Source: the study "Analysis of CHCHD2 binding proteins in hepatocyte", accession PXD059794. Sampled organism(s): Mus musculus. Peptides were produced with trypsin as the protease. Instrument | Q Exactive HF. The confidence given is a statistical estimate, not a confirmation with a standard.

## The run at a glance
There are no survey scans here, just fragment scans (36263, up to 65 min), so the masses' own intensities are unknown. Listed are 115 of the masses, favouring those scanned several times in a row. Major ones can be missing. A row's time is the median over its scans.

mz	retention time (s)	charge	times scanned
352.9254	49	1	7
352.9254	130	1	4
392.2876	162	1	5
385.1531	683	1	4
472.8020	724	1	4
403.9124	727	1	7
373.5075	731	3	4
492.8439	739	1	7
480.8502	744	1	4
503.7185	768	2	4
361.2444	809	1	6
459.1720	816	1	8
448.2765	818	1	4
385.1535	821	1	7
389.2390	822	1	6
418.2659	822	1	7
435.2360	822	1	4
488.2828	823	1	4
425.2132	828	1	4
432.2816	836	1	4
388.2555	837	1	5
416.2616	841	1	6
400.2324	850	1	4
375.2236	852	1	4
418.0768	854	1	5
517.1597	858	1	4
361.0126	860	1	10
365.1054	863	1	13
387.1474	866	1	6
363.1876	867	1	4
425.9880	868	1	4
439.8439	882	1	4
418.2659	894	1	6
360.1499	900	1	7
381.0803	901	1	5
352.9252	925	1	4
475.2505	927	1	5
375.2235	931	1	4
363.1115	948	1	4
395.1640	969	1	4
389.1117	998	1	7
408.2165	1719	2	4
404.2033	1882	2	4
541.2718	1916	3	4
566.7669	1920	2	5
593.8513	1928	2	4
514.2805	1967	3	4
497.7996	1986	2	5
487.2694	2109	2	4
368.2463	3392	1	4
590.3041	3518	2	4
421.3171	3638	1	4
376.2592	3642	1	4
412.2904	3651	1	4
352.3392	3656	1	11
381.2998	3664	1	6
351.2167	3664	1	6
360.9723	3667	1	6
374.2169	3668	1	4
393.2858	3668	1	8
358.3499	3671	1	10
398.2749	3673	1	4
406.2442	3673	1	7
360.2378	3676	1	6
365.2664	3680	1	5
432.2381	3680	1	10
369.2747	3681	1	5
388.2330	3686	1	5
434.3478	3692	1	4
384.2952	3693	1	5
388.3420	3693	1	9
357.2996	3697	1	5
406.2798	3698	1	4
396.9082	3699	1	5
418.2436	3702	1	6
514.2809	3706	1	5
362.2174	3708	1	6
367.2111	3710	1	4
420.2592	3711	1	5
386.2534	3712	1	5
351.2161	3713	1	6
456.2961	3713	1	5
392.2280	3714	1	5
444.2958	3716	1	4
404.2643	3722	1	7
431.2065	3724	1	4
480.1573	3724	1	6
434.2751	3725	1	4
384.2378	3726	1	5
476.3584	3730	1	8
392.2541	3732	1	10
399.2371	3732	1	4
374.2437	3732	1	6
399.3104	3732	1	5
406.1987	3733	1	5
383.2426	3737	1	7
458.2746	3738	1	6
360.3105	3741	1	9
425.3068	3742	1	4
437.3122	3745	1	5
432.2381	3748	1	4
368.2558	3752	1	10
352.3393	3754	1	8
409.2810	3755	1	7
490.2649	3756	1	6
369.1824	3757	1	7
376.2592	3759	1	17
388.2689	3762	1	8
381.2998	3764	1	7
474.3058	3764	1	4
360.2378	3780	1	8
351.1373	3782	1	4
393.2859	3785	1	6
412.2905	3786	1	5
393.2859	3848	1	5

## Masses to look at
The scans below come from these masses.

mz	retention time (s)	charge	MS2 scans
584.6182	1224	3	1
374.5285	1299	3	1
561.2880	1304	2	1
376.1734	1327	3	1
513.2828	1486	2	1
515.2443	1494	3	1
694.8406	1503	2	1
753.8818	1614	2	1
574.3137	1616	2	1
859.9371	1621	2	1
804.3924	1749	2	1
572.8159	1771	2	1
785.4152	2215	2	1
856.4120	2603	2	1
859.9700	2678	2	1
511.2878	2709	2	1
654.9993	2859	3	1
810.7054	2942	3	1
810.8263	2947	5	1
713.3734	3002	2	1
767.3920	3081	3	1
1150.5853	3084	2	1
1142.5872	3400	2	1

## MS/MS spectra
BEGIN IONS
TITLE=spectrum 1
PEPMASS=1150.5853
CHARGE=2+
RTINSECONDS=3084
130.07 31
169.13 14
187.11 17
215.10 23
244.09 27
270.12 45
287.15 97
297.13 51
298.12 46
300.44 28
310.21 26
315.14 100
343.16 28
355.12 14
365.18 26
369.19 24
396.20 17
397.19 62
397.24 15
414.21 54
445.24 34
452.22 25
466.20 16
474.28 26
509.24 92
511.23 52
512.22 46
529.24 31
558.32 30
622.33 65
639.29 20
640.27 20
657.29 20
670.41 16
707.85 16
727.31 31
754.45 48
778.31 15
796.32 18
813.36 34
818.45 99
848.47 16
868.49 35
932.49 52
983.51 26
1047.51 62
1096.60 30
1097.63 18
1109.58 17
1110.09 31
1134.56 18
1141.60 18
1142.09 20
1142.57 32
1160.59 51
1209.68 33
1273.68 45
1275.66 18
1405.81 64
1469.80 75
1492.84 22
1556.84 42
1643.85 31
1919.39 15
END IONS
Potential peptides:
1. QWVDQSSPVLLDNPVLGSM[+15.9949]AK, 0.99
Labelled peaks: y(3) +M[+15.9949]AK 365.18, y(4) +S 452.22, y(5) +G 509.24, y(6) +L 622.33, y(8) +PV 818.45, y(9) +N 932.49, y(10) +D 1047.51, y(11) +L 1160.59, y(12) +L 1273.68, y(14) +PV 1469.80, y(15) +S 1556.84, y(16) +S 1643.85, b(2) +QW 315.14, b(3) +V 414.21, b(4) +D 529.24, b(5) +Q 657.29, y(5)-CH4SO 445.24, y(6)-CH4SO 558.32, y(8)-CH4SO 754.45, y(9)-CH4SO 868.49, y(10)-CH4SO 983.51, y(11)-CH4SO 1096.60, y(11)-H2O 1142.57, y(12)-CH4SO 1209.68, y(14)-CH4SO 1405.81, y(15)-CH4SO 1492.84, b(2)-H2O 297.13, b(2)-NH3 298.12, b(3)-H2O 396.20, b(3)-NH3 397.19, b(4)-H2O 511.23, b(4)-NH3 512.22, b(5)-H2O 639.29, b(5)-NH3 640.27, b(6)-NH3 727.31, b(7)-H2O 813.36, a(2) 287.15, p-NH3++ 1142.09, int VD-CO 187.11, int VD 215.10, int DQ 244.09, int PVL 310.21, int VDQ 343.16, int SPVL 397.24

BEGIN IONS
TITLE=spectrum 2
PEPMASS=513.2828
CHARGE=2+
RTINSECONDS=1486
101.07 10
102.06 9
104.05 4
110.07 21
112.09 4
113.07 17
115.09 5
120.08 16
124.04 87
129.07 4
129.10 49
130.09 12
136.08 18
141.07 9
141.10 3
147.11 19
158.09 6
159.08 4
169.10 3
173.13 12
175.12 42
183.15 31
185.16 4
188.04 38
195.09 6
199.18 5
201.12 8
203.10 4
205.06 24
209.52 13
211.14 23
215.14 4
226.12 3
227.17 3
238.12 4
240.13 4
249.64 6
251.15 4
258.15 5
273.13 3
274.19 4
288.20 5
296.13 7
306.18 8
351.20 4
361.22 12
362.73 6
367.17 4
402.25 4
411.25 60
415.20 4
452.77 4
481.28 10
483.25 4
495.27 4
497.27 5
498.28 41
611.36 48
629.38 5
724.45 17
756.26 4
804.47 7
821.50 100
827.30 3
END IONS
Potential peptides:
1. GM[+15.9949]PLLHSVR, 0.99
Labelled peaks: y(1) +R 175.12, y(2) +V 274.19, y(3) +S 361.22, y(4) +H 498.28, y(4)++ 249.64, y(5) +L 611.36, y(5)++ 306.18, y(6) +L 724.45, y(6)++ 362.73, y(7) +P 821.50, y(7)++ 411.25, b(2) +GM[+15.9949] 205.06, b(4) +PL 415.20, y(1)-NH3 158.09, y(7)-NH3 804.47, y(7)-H2O++ 402.25, b(2)-CH4SO 141.07, b(3)-CH4SO 238.12, b(4)-CH4SO 351.20, p-CH4SO++ 481.28, int PL-CO 183.15, int LL-CO 199.18, int PL 211.14, int LL 227.17, int LH 251.15, Imm-M 104.05, Imm-H 110.07, Imm-R-NH3 112.09

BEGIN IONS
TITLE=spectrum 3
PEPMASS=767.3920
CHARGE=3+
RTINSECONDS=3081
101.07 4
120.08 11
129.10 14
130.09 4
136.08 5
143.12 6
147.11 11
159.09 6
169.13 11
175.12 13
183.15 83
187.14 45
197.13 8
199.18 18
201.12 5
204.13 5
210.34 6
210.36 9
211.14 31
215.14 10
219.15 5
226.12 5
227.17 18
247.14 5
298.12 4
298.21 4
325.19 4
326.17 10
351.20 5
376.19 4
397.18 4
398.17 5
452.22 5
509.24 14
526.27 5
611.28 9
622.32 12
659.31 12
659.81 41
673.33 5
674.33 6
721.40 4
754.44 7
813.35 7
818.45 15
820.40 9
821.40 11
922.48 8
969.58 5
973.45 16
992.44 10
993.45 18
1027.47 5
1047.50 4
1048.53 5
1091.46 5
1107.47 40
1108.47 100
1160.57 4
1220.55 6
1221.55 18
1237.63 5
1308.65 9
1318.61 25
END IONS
Same neutral mass as scan 1, at another charge and at about the same time. The peaks in common include that scan's y(4), y(5), y(6), y(8) and y(10).
Potential peptides:
1. QWVDQSSPVLLDNPVLGSM[+15.9949]AK, 0.90
Labelled peaks: y(1) +K 147.11, y(4) +SM[+15.9949]A 452.22, y(5) +G 509.24, y(6) +L 622.32, y(7) +V 721.40, y(8) +P 818.45, y(10) +DN 1047.50, b(9) 1027.47, y(1)-H2O 129.10, y(1)-NH3 130.09, y(2)-NH3 201.12, y(8)-CH4SO 754.44, b(2)-NH3 298.12, b(3)-NH3 397.18, b(7)-H2O 813.35, a(1) 101.07, Imm-W 159.09
Likely also present: TIPIDGDFFSYTR, 2+, precursor 766.38. Ions: y(1) 175.12, b(2) 215.14, y(4) 526.27, y(5) 673.33, y(6) 820.40, y(8) 992.44, y(9) 1107.47

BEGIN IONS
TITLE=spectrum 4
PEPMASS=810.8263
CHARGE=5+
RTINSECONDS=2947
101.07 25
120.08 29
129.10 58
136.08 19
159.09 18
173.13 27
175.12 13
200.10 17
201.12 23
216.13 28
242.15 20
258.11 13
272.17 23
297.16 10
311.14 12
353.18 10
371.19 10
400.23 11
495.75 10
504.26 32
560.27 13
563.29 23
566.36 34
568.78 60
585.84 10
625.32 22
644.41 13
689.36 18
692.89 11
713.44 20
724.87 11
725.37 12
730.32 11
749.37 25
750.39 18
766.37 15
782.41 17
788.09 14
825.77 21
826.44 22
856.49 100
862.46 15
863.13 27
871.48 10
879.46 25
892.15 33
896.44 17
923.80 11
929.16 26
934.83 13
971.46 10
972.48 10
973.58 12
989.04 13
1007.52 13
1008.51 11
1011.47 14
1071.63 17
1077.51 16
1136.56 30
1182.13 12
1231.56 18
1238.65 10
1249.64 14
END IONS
Potential peptides: no peptide assigned
Part of the spectrum fits: GTWEKPGGASPMGYDFWYQPR, 3+, precursor 810.71. Ions: y(1) 175.12, y(2) 272.17, y(3) 400.23, y(4) 563.29, y(5) 749.37, y(6) 896.44, b(10) 971.46, y(7) 1011.47, y(9) 1231.56

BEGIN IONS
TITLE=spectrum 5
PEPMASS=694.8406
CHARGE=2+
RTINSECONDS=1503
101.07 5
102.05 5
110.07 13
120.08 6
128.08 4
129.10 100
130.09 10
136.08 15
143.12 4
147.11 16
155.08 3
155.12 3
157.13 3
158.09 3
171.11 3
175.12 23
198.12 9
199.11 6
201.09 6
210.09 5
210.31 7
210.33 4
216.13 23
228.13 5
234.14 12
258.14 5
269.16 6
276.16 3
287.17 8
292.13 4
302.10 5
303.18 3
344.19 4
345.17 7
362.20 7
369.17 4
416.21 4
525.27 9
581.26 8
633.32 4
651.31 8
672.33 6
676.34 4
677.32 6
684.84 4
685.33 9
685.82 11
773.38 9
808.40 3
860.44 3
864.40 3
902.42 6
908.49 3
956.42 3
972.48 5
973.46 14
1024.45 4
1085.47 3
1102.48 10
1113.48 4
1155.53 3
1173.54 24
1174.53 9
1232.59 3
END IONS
Potential peptides:
1. SKAEAETFYQSK, 0.99
Labelled peaks: y(1) +K 147.11, y(2) +S 234.14, y(3) +Q 362.20, y(4) +Y 525.27, y(5) +F 672.33, y(6) +T 773.38, y(7) +E 902.42, y(8) +A 973.46, y(9) +E 1102.48, y(10) +A 1173.54, y(11)++ +K 651.31, b(2) +SK 216.13, b(3) +A 287.17, b(4) +E 416.21, b(8) 864.40, b(10) +YQ 1155.53, y(1)-H2O 129.10, y(1)-NH3 130.09, y(3)-H2O 344.19, y(3)-NH3 345.17, y(8)-NH3 956.42, y(9)-NH3 1085.47, b(2)-H2O 198.12, b(2)-NH3 199.11, b(3)-H2O 269.16, p-H2O++ 685.82, int AE 201.09, int YQ 292.13, Imm-Q 101.07, Imm-E 102.05, Imm-F 120.08, Imm-Y 136.08

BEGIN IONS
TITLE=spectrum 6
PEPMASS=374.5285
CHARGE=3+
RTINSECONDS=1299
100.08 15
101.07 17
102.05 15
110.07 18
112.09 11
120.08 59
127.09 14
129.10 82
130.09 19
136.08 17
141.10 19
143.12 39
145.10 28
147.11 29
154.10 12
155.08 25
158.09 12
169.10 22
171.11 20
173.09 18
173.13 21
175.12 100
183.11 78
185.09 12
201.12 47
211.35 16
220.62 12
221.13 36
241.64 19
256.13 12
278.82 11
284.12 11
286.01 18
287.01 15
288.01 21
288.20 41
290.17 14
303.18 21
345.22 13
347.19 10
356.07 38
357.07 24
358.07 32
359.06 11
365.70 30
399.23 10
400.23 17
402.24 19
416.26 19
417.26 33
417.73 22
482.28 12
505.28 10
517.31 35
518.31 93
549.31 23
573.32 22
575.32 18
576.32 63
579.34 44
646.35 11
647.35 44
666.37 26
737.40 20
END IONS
Potential peptides:
1. ATDPASPHIGR, 0.99
Labelled peaks: y(1) +R 175.12, y(3) +IG 345.22, y(4) +H 482.28, y(4)++ 241.64, y(5) +P 579.34, y(5)++ 290.17, y(6) +S 666.37, y(7) +A 737.40, y(8)++ +P 417.73, y(8)+++ 278.82, b(2) +AT 173.09, y(1)-NH3 158.09, b(2)-H2O 155.08, a(2) 145.10, int PAS 256.13, int DPA 284.12, Imm-H 110.07, Imm-R-NH3 112.09

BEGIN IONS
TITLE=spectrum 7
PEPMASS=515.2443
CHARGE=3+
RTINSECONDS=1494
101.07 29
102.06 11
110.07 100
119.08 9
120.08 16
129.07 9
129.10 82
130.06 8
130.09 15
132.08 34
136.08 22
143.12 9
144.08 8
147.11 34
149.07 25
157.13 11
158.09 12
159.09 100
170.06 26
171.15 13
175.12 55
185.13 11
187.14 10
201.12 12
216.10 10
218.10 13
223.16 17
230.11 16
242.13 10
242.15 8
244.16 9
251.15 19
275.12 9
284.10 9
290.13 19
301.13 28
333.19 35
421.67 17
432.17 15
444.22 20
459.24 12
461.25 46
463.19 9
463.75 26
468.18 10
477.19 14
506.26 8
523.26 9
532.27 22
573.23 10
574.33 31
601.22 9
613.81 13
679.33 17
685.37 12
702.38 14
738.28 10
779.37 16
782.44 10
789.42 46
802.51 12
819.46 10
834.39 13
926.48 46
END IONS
Potential peptides:
1. WMYHHSQLQGTR, 0.99
Labelled peaks: y(1) +R 175.12, y(3) +GT 333.19, y(4) +Q 461.25, y(5) +L 574.33, y(6) +Q 702.38, y(7) +S 789.42, y(8) +H 926.48, y(8)++ 463.75, y(9)++ +H 532.27, y(10)++ +Y 613.81, y(11)++ +M 679.33, b(6)++ 421.67, y(1)-NH3 158.09, y(4)-NH3 444.22, y(6)-NH3 685.37, y(9)-H2O++ 523.26, b(7)-NH3++ 477.19, a(2) 290.13, int SQ 216.10, int QL 242.15, int HH 275.12, int YH 301.13, int MYH 432.17, Imm-Q 101.07, Imm-H 110.07, Imm-Y 136.08, Imm-W 159.09

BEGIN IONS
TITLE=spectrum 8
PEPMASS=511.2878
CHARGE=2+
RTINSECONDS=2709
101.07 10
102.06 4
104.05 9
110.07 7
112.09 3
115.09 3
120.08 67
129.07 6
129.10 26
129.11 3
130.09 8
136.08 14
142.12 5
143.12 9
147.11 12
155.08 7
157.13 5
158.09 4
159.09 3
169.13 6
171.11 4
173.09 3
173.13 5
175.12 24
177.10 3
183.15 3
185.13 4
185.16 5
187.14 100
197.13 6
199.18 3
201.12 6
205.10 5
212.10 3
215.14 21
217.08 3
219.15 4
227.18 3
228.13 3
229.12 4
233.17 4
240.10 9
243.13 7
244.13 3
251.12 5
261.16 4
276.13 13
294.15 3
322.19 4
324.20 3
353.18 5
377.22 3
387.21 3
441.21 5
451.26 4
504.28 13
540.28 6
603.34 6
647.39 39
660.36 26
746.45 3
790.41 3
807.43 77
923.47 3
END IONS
Potential peptides:
1. TIFGVSLER, 0.99
Labelled peaks: y(1) +R 175.12, y(4) +SLE 504.28, y(5) +V 603.34, y(6) +G 660.36, y(7) +F 807.43, b(2) +TI 215.14, y(1)-NH3 158.09, y(4)-NH3++ 244.13, y(7)-NH3 790.41, b(2)-H2O 197.13, a(2) 187.14, int SL-CO 173.13, int FG-CO 177.10, int SL 201.12, int FG 205.10, int LE 243.13, Imm-E 102.06, Imm-R-NH3 112.09, Imm-F 120.08, Imm-R 129.11

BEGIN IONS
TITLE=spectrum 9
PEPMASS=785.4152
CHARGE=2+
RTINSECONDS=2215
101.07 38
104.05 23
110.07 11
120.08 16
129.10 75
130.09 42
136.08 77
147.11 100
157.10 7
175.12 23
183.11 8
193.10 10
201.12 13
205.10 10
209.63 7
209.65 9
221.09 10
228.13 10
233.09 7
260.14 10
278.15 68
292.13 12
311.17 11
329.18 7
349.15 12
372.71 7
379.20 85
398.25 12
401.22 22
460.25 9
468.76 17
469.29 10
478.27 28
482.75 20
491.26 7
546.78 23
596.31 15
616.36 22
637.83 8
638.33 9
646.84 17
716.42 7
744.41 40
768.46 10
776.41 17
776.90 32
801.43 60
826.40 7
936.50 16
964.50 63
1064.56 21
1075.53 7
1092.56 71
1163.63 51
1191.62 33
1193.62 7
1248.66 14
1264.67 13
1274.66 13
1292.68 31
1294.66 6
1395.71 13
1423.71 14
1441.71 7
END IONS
Potential peptides:
1. RLQAFQGYQVTMK, 0.99
Labelled peaks: y(1) +K 147.11, y(2) +M 278.15, y(3) +T 379.20, y(4) +V 478.27, b(3) +RLQ 398.25, b(4) +A 469.29, b(5) +F 616.36, b(6) +Q 744.41, b(6)++ 372.71, b(7) +G 801.43, b(7)++ 401.22, b(8) +Y 964.50, b(8)++ 482.75, b(9) +Q 1092.56, b(9)++ 546.78, b(10) +V 1191.62, b(10)++ 596.31, b(11) +T 1292.68, b(11)++ 646.84, b(12) +M 1423.71, y(1)-H2O 129.10, y(1)-NH3 130.09, y(2)-H2O 260.14, y(12)-H2O 1395.71, b(9)-NH3 1075.53, b(11)-H2O 1274.66, b(11)-H2O++ 637.83, b(11)-NH3++ 638.33, a(6) 716.42, a(8) 936.50, a(9) 1064.56, a(10) 1163.63, a(11) 1264.67, p-H2O++ 776.41, p-NH3++ 776.90, int VT-H2O 183.11, int GY-CO 193.10, int VT 201.12, int TM-CO 205.10, int GY 221.09, int QV 228.13, int TM 233.09, int YQ 292.13, int QVT-H2O 311.17, int QVT 329.18, int QGY 349.15, Imm-Q 101.07, Imm-M 104.05, Imm-F 120.08, Imm-Y 136.08

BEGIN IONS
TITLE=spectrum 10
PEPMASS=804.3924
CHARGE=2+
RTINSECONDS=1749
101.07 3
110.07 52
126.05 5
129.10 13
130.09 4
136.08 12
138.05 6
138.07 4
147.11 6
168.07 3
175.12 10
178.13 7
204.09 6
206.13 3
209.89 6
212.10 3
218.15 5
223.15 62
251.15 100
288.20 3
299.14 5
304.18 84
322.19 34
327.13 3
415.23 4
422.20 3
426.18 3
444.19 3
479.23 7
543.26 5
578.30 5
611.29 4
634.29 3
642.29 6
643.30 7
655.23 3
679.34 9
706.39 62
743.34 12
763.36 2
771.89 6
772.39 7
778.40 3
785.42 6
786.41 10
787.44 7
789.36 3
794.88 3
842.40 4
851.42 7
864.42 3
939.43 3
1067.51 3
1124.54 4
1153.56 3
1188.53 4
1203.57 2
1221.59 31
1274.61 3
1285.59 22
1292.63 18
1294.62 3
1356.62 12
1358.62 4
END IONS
Potential peptides:
1. HLAPGGTMVTYGGM[+15.9949]AK at M+1, 0.99
Labelled peaks: y(1) +K 147.11, y(2) +A 218.15, y(4) +GM[+15.9949] 422.20, y(5) +G 479.23, y(6) +Y 642.29, y(7) +T 743.34, y(8) +V 842.40, y(12) 1188.53, y(13) +P 1285.59, y(13)++ 643.30, y(14) +A 1356.62, b(2) +HL 251.15, b(3) +A 322.19, y(1)-H2O 129.10, y(1)-NH3 130.09, y(5)-CH4SO 415.23, y(7)-CH4SO 679.34, y(8)-CH4SO 778.40, y(12)-CH4SO 1124.54, y(13)-CH4SO 1221.59, y(13)-CH4SO++ 611.29, y(13)-H2O++ 634.29, y(14)-CH4SO 1292.63, b(3)-H2O 304.18, a(2) 223.15, p-CH4SO++ 771.89, p-H2O++ 794.88, int PGG 212.10, int PGGTM 444.19, int PGGTMV 543.26, Imm-H 110.07, Imm-Y 136.08, p-CH4SO++ isotope 772.39

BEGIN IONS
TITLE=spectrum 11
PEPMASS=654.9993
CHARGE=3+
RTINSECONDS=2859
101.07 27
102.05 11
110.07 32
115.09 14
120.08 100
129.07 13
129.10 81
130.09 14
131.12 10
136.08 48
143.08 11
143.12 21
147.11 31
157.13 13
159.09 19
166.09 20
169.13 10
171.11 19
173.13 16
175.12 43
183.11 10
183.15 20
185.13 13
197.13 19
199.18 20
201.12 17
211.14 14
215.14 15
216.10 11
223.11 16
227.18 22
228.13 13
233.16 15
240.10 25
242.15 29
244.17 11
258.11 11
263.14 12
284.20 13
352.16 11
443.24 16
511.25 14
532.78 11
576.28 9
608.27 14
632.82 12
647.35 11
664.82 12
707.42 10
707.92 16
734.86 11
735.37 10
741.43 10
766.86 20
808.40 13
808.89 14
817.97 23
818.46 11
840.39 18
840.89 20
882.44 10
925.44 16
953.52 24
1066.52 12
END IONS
Potential peptides:
1. LGIFGFLSTGDKHM[+15.9949]PGNR, 0.90
Labelled peaks: y(1) +R 175.12, y(4) +PGN 443.24, y(11)++ 608.27, y(12)++ +L 664.82, y(14)++ +GF 766.86, y(15)++ +F 840.39, y(17)++ +GI 925.44, b(2) +LG 171.11, b(3) +I 284.20, y(12)-CH4SO++ 632.82, y(15)-CH4SO++ 808.40, a(2) 143.12, int FGF 352.16, Imm-H 110.07, Imm-F 120.08, y(15)++ isotope 840.89

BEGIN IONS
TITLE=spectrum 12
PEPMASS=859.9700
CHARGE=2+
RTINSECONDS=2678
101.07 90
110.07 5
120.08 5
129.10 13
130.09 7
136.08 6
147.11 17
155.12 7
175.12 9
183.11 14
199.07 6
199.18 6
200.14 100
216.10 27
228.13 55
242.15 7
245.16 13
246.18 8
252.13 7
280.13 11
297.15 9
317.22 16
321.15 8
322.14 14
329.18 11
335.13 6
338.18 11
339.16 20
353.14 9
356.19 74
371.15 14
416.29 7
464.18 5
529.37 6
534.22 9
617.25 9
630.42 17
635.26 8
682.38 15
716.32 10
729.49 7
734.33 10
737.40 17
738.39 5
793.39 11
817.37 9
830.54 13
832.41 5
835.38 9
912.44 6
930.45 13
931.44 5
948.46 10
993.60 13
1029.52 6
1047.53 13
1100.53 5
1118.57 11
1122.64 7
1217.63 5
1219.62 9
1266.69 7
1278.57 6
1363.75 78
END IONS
Potential peptides:
1. NLQPGSEYTVTLVAVK, 0.99
Labelled peaks: y(1) +K 147.11, y(2) +V 246.18, y(3) +A 317.22, y(4) +V 416.29, y(5) +L 529.37, y(6) +T 630.42, y(7) +V 729.49, y(8) +T 830.54, y(9) +Y 993.60, y(10) +E 1122.64, y(12) +GS 1266.69, y(13) +P 1363.75, y(13)++ 682.38, b(2) +NL 228.13, b(3) +Q 356.19, y(1)-H2O 129.10, y(1)-NH3 130.09, y(14)-H2O++ 737.40, b(3)-H2O 338.18, b(3)-NH3 339.16, a(2) 200.14, int LQ 242.15, int PGSE 371.15, int PGSEY 534.22, Imm-Q 101.07, Imm-Y 136.08

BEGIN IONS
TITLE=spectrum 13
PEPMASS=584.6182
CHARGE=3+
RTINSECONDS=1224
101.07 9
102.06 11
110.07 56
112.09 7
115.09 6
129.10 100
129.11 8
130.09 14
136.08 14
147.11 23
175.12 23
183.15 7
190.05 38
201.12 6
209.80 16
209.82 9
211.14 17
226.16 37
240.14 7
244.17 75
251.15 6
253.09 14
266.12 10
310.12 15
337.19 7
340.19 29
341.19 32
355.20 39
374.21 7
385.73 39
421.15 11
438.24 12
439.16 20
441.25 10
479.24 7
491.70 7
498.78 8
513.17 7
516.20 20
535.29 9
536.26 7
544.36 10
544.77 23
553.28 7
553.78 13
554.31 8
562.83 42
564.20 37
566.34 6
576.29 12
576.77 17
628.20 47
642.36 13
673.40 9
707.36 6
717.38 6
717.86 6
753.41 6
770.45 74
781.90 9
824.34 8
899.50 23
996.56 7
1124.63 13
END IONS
Potential peptides:
1. [+42.0106]-M[+15.9949]EGHDPKEPEQLRK, 0.99
Labelled peaks: y(1) +K 147.11, y(4) +QLR 544.36, y(5) +E 673.40, y(6) +P 770.45, y(6)++ 385.73, y(7) +E 899.50, y(9) +PK 1124.63, y(9)++ 562.83, y(12)++ +GHD 717.38, y(13)++ +E 781.90, b(1) +[+42.0106]-M[+15.9949] 190.05, b(4) +EGH 513.17, b(5) +D 628.20, b(8)++ +PKE 491.70, y(1)-H2O 129.10, y(1)-NH3 130.09, y(7)-H2O++ 441.25, y(9)-NH3++ 554.31, b(5)-CH4SO 564.20, int GHD 310.12, int PKE-H2O 337.19, int PKE 355.20, int EGHD 439.16, Imm-Q 101.07, Imm-E 102.06, Imm-H 110.07, Imm-R-NH3 112.09, Imm-R 129.11

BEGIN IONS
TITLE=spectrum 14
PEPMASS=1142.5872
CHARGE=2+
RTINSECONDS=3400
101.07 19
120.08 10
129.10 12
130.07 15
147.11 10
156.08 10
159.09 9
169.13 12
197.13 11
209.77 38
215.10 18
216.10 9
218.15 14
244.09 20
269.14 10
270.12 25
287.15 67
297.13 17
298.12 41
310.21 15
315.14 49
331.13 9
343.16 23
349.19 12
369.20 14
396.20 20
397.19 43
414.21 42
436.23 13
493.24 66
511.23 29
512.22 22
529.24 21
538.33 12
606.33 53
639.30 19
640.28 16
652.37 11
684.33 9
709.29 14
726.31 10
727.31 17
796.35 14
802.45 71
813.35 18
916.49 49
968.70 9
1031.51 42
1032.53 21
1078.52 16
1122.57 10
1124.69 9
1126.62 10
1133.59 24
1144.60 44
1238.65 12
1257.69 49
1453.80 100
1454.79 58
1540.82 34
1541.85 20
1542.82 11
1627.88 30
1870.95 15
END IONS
Compared with scan 3, this peptide measures about 15.99 Da lighter. Shared peaks include that scan's y(1). Shifted by that mass: scan 3's y(4) to 436.23, y(5) to 493.24, y(6) to 606.33, y(8) to 802.45, y(10) to 1031.51.
Potential peptides:
1. QWVDQSSPVLLDNPVLGSMAK, 0.99
Labelled peaks: y(1) +K 147.11, y(2) +A 218.15, y(3) +M 349.19, y(4) +S 436.23, y(5) +G 493.24, y(6) +L 606.33, y(8) +PV 802.45, y(9) +N 916.49, y(10) +D 1031.51, y(11) +L 1144.60, y(12) +L 1257.69, y(14) +PV 1453.80, y(15) +S 1540.82, y(16) +S 1627.88, y(18) +DQ 1870.95, b(2) +QW 315.14, b(3) +V 414.21, b(4) +D 529.24, y(1)-H2O 129.10, b(2)-H2O 297.13, b(2)-NH3 298.12, b(3)-H2O 396.20, b(3)-NH3 397.19, b(4)-H2O 511.23, b(4)-NH3 512.22, b(5)-H2O 639.30, b(6)-H2O 726.31, b(6)-NH3 727.31, b(7)-H2O 813.35, b(10)-H2O 1122.57, a(1) 101.07, a(2) 287.15, p-H2O++ 1133.59, int PV-CO 169.13, int PV 197.13, int VD 215.10, int QS 216.10, int DQ 244.09, int PVL 310.21, int DQS 331.13, int VDQ 343.16, int PVLLDN 652.37, Imm-W 159.09

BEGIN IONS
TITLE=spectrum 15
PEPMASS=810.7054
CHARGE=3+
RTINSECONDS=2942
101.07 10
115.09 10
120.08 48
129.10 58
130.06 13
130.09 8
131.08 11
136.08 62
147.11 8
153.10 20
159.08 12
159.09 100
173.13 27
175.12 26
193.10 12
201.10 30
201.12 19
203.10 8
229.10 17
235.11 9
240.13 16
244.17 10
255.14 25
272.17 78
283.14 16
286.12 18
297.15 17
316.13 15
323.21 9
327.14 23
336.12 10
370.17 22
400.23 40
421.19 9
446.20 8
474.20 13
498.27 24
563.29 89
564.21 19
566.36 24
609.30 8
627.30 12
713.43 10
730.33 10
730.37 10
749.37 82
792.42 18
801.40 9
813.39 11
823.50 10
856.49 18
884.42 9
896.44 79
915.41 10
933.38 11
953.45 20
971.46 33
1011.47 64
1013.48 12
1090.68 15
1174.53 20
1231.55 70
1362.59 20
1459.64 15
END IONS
Potential peptides:
1. GTWEKPGGASPMGYDFWYQPR, 0.99
Labelled peaks: y(1) +R 175.12, y(2) +P 272.17, y(3) +Q 400.23, y(4) +Y 563.29, y(5) +W 749.37, y(6) +F 896.44, y(7) +D 1011.47, y(8) +Y 1174.53, y(9) +G 1231.55, y(10) +M 1362.59, y(11) +P 1459.64, y(11)++ 730.33, b(2) +GT 159.08, b(4) +WE 474.20, b(8) 813.39, b(9) +A 884.42, b(10) +S 971.46, y(2)-NH3 255.14, b(3)-H2O 327.14, b(7)-NH3++ 370.17, b(10)-H2O 953.45, a(2) 131.08, a(4) 446.20, int PM-CO 201.10, int PM 229.10, int PGGA 283.14, int PMG 286.12, int WE 316.13, int GYD 336.12, int PMGYD 564.21, Imm-Q 101.07, Imm-F 120.08, Imm-Y 136.08, Imm-W 159.09

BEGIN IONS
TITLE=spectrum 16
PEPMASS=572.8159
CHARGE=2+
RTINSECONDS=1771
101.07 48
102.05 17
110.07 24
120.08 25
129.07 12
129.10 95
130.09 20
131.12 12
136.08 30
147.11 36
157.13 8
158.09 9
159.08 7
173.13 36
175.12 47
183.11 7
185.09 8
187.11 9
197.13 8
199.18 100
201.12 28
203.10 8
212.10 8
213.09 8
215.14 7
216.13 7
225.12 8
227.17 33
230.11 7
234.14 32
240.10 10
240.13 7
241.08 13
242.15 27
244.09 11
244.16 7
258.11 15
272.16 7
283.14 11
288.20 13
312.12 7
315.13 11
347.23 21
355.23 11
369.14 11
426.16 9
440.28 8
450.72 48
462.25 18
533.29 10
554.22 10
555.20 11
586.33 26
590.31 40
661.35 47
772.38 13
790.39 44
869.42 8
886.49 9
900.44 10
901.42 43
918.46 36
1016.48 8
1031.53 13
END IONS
Potential peptides:
1. ILQEAGADISK, 0.99
Labelled peaks: y(1) +K 147.11, y(2) +S 234.14, y(3) +I 347.23, y(4) +D 462.25, y(5) +A 533.29, y(6) +G 590.31, y(7) +A 661.35, y(8) +E 790.39, y(9) +Q 918.46, y(10) +L 1031.53, b(2) +IL 227.17, b(3) +Q 355.23, y(1)-H2O 129.10, y(1)-NH3 130.09, y(2)-H2O 216.13, y(8)-H2O 772.38, y(9)-H2O 900.44, y(9)-NH3 901.42, y(9)-H2O++ 450.72, a(2) 199.18, int AG 129.07, int IS-CO 173.13, int IS-H2O 183.11, int IS 201.12, int QE-CO 230.11, int QE-H2O 240.10, int LQ 242.15, int GAD 244.09, int QE 258.11, int AGAD 315.13, Imm-Q 101.07, Imm-E 102.05

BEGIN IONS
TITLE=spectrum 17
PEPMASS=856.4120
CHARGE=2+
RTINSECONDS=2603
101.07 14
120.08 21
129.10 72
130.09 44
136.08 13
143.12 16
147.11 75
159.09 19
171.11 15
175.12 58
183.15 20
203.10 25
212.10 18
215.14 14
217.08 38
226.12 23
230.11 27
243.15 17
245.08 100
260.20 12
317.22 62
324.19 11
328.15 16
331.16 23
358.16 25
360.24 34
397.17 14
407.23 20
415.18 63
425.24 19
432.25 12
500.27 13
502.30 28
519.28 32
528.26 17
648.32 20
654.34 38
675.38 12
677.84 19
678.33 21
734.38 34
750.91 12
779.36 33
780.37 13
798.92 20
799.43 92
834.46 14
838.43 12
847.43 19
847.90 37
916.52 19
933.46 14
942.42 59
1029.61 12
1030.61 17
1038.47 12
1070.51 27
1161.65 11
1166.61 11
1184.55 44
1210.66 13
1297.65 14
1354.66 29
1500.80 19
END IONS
Potential peptides:
1. DELGLNKYMESDGIK, 0.99
Labelled peaks: y(1) +K 147.11, y(2) +I 260.20, y(3) +G 317.22, y(4) +D 432.25, y(5) +S 519.28, y(6) +E 648.32, y(7) +M 779.36, y(8) +Y 942.42, y(9) +K 1070.51, y(10) +N 1184.55, y(11) +L 1297.65, y(12) +G 1354.66, y(12)++ 677.84, y(13)++ +L 734.38, b(2) +DE 245.08, b(3) +L 358.16, b(4) +G 415.18, b(5) +L 528.26, b(8) +NKY 933.46, y(1)-H2O 129.10, y(1)-NH3 130.09, b(4)-H2O 397.17, a(2) 217.08, p-NH3++ 847.90, int LG-CO 143.12, int LG 171.11, int NK 243.15, Imm-Y 136.08, y(12)++ isotope 678.33

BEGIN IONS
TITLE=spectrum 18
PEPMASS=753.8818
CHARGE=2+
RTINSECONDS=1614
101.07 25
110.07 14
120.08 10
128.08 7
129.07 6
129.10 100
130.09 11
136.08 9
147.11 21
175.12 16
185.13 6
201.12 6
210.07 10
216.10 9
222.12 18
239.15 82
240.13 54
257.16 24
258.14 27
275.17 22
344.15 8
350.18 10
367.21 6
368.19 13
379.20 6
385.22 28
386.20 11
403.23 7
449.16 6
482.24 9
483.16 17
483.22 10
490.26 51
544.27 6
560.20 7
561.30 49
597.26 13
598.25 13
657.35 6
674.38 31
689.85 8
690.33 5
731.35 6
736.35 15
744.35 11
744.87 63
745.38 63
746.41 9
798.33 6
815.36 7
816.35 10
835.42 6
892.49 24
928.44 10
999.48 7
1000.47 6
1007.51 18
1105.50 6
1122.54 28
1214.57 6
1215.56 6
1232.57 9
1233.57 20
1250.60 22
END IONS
Potential peptides:
1. QKQDDFALASQQK, 0.99
Labelled peaks: y(1) +K 147.11, y(2) +Q 275.17, y(3) +Q 403.23, y(4) +S 490.26, y(5) +A 561.30, y(6) +L 674.38, y(8) +FA 892.49, y(9) +D 1007.51, y(10) +D 1122.54, y(11) +Q 1250.60, y(12)++ +K 689.85, b(2) +QK 257.16, b(3) +Q 385.22, b(11) 1232.57, y(1)-H2O 129.10, y(1)-NH3 130.09, y(2)-NH3 258.14, y(3)-NH3 386.20, y(5)-NH3 544.27, y(6)-NH3 657.35, y(10)-NH3 1105.50, y(11)-NH3 1233.57, b(2)-H2O 239.15, b(2)-NH3 240.13, b(3)-H2O 367.21, b(3)-NH3 368.19, b(4)-H2O 482.24, b(4)-NH3 483.22, b(5)-H2O 597.26, b(5)-NH3 598.25, b(7)-H2O 815.36, b(7)-NH3 816.35, b(8)-H2O 928.44, b(9)-H2O 999.48, b(9)-NH3 1000.47, b(11)-H2O 1214.57, b(11)-NH3 1215.56, a(1) 101.07, p-H2O++ 744.87, int AL 185.13, int SQ 216.10, int SQQ 344.15, int DDFA 449.16, Imm-F 120.08

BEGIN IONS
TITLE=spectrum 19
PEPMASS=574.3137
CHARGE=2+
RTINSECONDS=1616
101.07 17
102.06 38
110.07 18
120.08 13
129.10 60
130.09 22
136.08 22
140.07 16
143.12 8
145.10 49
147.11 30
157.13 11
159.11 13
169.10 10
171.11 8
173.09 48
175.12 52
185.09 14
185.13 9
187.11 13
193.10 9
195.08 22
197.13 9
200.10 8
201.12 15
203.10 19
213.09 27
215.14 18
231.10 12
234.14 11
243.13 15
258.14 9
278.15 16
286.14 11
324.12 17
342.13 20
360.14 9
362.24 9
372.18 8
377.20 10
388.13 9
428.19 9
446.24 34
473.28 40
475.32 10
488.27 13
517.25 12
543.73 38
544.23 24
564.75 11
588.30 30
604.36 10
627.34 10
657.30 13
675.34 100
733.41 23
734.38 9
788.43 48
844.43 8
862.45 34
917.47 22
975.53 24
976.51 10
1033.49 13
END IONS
Potential peptides:
1. TALEEEIKSK, 0.99
Labelled peaks: y(1) +K 147.11, y(2) +S 234.14, y(3) +K 362.24, y(4) +I 475.32, y(5) +E 604.36, y(6) +E 733.41, y(7) +E 862.45, y(8) +L 975.53, y(8)++ 488.27, b(2) +TA 173.09, y(1)-H2O 129.10, y(1)-NH3 130.09, y(7)-H2O 844.43, a(2) 145.10, int LEE 372.18, int EEE 388.13, Imm-E 102.06

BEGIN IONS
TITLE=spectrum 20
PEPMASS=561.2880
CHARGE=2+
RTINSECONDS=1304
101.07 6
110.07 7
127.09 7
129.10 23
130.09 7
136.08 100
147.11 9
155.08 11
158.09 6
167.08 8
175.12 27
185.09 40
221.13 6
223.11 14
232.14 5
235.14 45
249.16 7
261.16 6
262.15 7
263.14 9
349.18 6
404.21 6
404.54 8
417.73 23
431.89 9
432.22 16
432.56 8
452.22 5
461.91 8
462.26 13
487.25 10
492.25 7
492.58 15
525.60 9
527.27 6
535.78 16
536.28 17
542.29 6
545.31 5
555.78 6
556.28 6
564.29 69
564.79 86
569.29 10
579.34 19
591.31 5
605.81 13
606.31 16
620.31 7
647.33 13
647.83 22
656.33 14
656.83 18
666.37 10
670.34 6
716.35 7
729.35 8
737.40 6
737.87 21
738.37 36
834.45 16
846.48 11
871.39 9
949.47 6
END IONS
Same neutral mass as scan 6, at another charge and at about the same time. Recurring here: scan 6's y(1), y(5), y(6), y(7) and y(8)++.
Potential peptides:
1. ATDPASPHIGR, 0.90
Labelled peaks: y(1) +R 175.12, y(2) +G 232.14, y(5) +PHI 579.34, y(6) +S 666.37, y(7) +A 737.40, y(8) +P 834.45, y(8)++ 417.73, y(9) +D 949.47, y(1)-NH3 158.09, b(2)-H2O 155.08, Imm-H 110.07

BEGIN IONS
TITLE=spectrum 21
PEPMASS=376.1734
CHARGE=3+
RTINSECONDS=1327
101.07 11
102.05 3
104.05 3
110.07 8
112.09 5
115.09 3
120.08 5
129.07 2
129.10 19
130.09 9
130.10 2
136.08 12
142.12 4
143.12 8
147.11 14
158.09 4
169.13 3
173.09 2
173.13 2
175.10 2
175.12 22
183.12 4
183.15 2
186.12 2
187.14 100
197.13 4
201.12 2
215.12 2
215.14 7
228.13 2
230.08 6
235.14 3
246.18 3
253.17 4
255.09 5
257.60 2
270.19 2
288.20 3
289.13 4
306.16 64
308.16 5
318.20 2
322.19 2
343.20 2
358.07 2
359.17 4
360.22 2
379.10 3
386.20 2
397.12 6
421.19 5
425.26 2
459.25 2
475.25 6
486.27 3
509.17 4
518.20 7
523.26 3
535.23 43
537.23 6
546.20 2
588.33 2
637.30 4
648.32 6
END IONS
Potential peptides: not identified

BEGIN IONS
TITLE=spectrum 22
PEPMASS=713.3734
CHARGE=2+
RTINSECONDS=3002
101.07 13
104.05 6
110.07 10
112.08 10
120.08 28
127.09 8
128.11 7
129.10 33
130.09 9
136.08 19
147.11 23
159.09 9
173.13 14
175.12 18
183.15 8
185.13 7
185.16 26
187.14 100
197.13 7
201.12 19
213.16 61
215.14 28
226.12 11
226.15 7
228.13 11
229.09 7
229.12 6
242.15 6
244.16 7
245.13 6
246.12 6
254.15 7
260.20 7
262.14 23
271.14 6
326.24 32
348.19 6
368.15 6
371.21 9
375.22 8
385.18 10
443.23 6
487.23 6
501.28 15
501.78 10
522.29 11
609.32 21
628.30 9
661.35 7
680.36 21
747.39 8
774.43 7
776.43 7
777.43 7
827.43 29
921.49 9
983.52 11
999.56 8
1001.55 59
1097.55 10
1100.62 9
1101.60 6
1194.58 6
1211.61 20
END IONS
Potential peptides:
1. TLNNRFASFIDK, 0.90
Labelled peaks: y(1) +K 147.11, y(2) +D 262.14, y(3) +I 375.22, y(4) +F 522.29, y(5) +S 609.32, y(6) +A 680.36, y(7) +F 827.43, y(10) +NNR 1211.61, b(2) +TL 215.14, b(4) +NN 443.23, y(1)-H2O 129.10, y(1)-NH3 130.09, y(10)-NH3 1194.58, b(2)-H2O 197.13, a(2) 187.14, int SFI 348.19, Imm-F 120.08

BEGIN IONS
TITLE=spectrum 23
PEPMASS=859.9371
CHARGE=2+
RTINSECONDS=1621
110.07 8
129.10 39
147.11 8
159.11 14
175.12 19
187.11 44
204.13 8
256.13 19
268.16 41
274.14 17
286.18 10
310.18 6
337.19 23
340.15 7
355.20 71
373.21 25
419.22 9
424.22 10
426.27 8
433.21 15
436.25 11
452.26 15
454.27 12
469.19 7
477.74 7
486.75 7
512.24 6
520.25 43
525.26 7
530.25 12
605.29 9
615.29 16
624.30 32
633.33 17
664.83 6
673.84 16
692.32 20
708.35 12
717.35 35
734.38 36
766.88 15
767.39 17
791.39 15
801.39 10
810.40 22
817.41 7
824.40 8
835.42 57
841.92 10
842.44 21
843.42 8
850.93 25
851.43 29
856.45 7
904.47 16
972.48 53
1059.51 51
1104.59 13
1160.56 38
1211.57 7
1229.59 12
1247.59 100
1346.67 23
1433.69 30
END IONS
Potential peptides:
1. DEKNQSIIVSGESGAGK, 0.90
Labelled peaks: y(1) +K 147.11, y(2) +G 204.13, y(5) +SGA 419.22, y(7) +GE 605.29, y(8) +S 692.32, y(9) +V 791.39, y(10) +I 904.47, y(12) +SI 1104.59, y(1)-H2O 129.10, y(2)-NH3 187.11, p-H2O++ 850.93, p-H2O++ isotope 851.43

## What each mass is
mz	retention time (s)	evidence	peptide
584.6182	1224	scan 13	[+42.0106]-M[+15.9949]EGHDPKEPEQLRK
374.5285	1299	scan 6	ATDPASPHIGR
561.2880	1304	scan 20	ATDPASPHIGR
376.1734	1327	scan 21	unknown
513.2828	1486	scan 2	GM[+15.9949]PLLHSVR
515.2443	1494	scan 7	WMYHHSQLQGTR
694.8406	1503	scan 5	SKAEAETFYQSK
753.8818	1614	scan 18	QKQDDFALASQQK
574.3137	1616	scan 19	TALEEEIKSK
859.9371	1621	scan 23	DEKNQSIIVSGESGAGK
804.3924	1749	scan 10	HLAPGGTMVTYGGM[+15.9949]AK at M+1
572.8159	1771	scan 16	ILQEAGADISK
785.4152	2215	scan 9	RLQAFQGYQVTMK
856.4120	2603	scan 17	DELGLNKYMESDGIK
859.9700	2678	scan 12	NLQPGSEYTVTLVAVK
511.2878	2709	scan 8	TIFGVSLER
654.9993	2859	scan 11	LGIFGFLSTGDKHM[+15.9949]PGNR
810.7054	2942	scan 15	GTWEKPGGASPMGYDFWYQPR
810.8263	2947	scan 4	unknown
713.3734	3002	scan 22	TLNNRFASFIDK
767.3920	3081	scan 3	QWVDQSSPVLLDNPVLGSM[+15.9949]AK
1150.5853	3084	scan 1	QWVDQSSPVLLDNPVLGSM[+15.9949]AK
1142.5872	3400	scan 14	QWVDQSSPVLLDNPVLGSMAK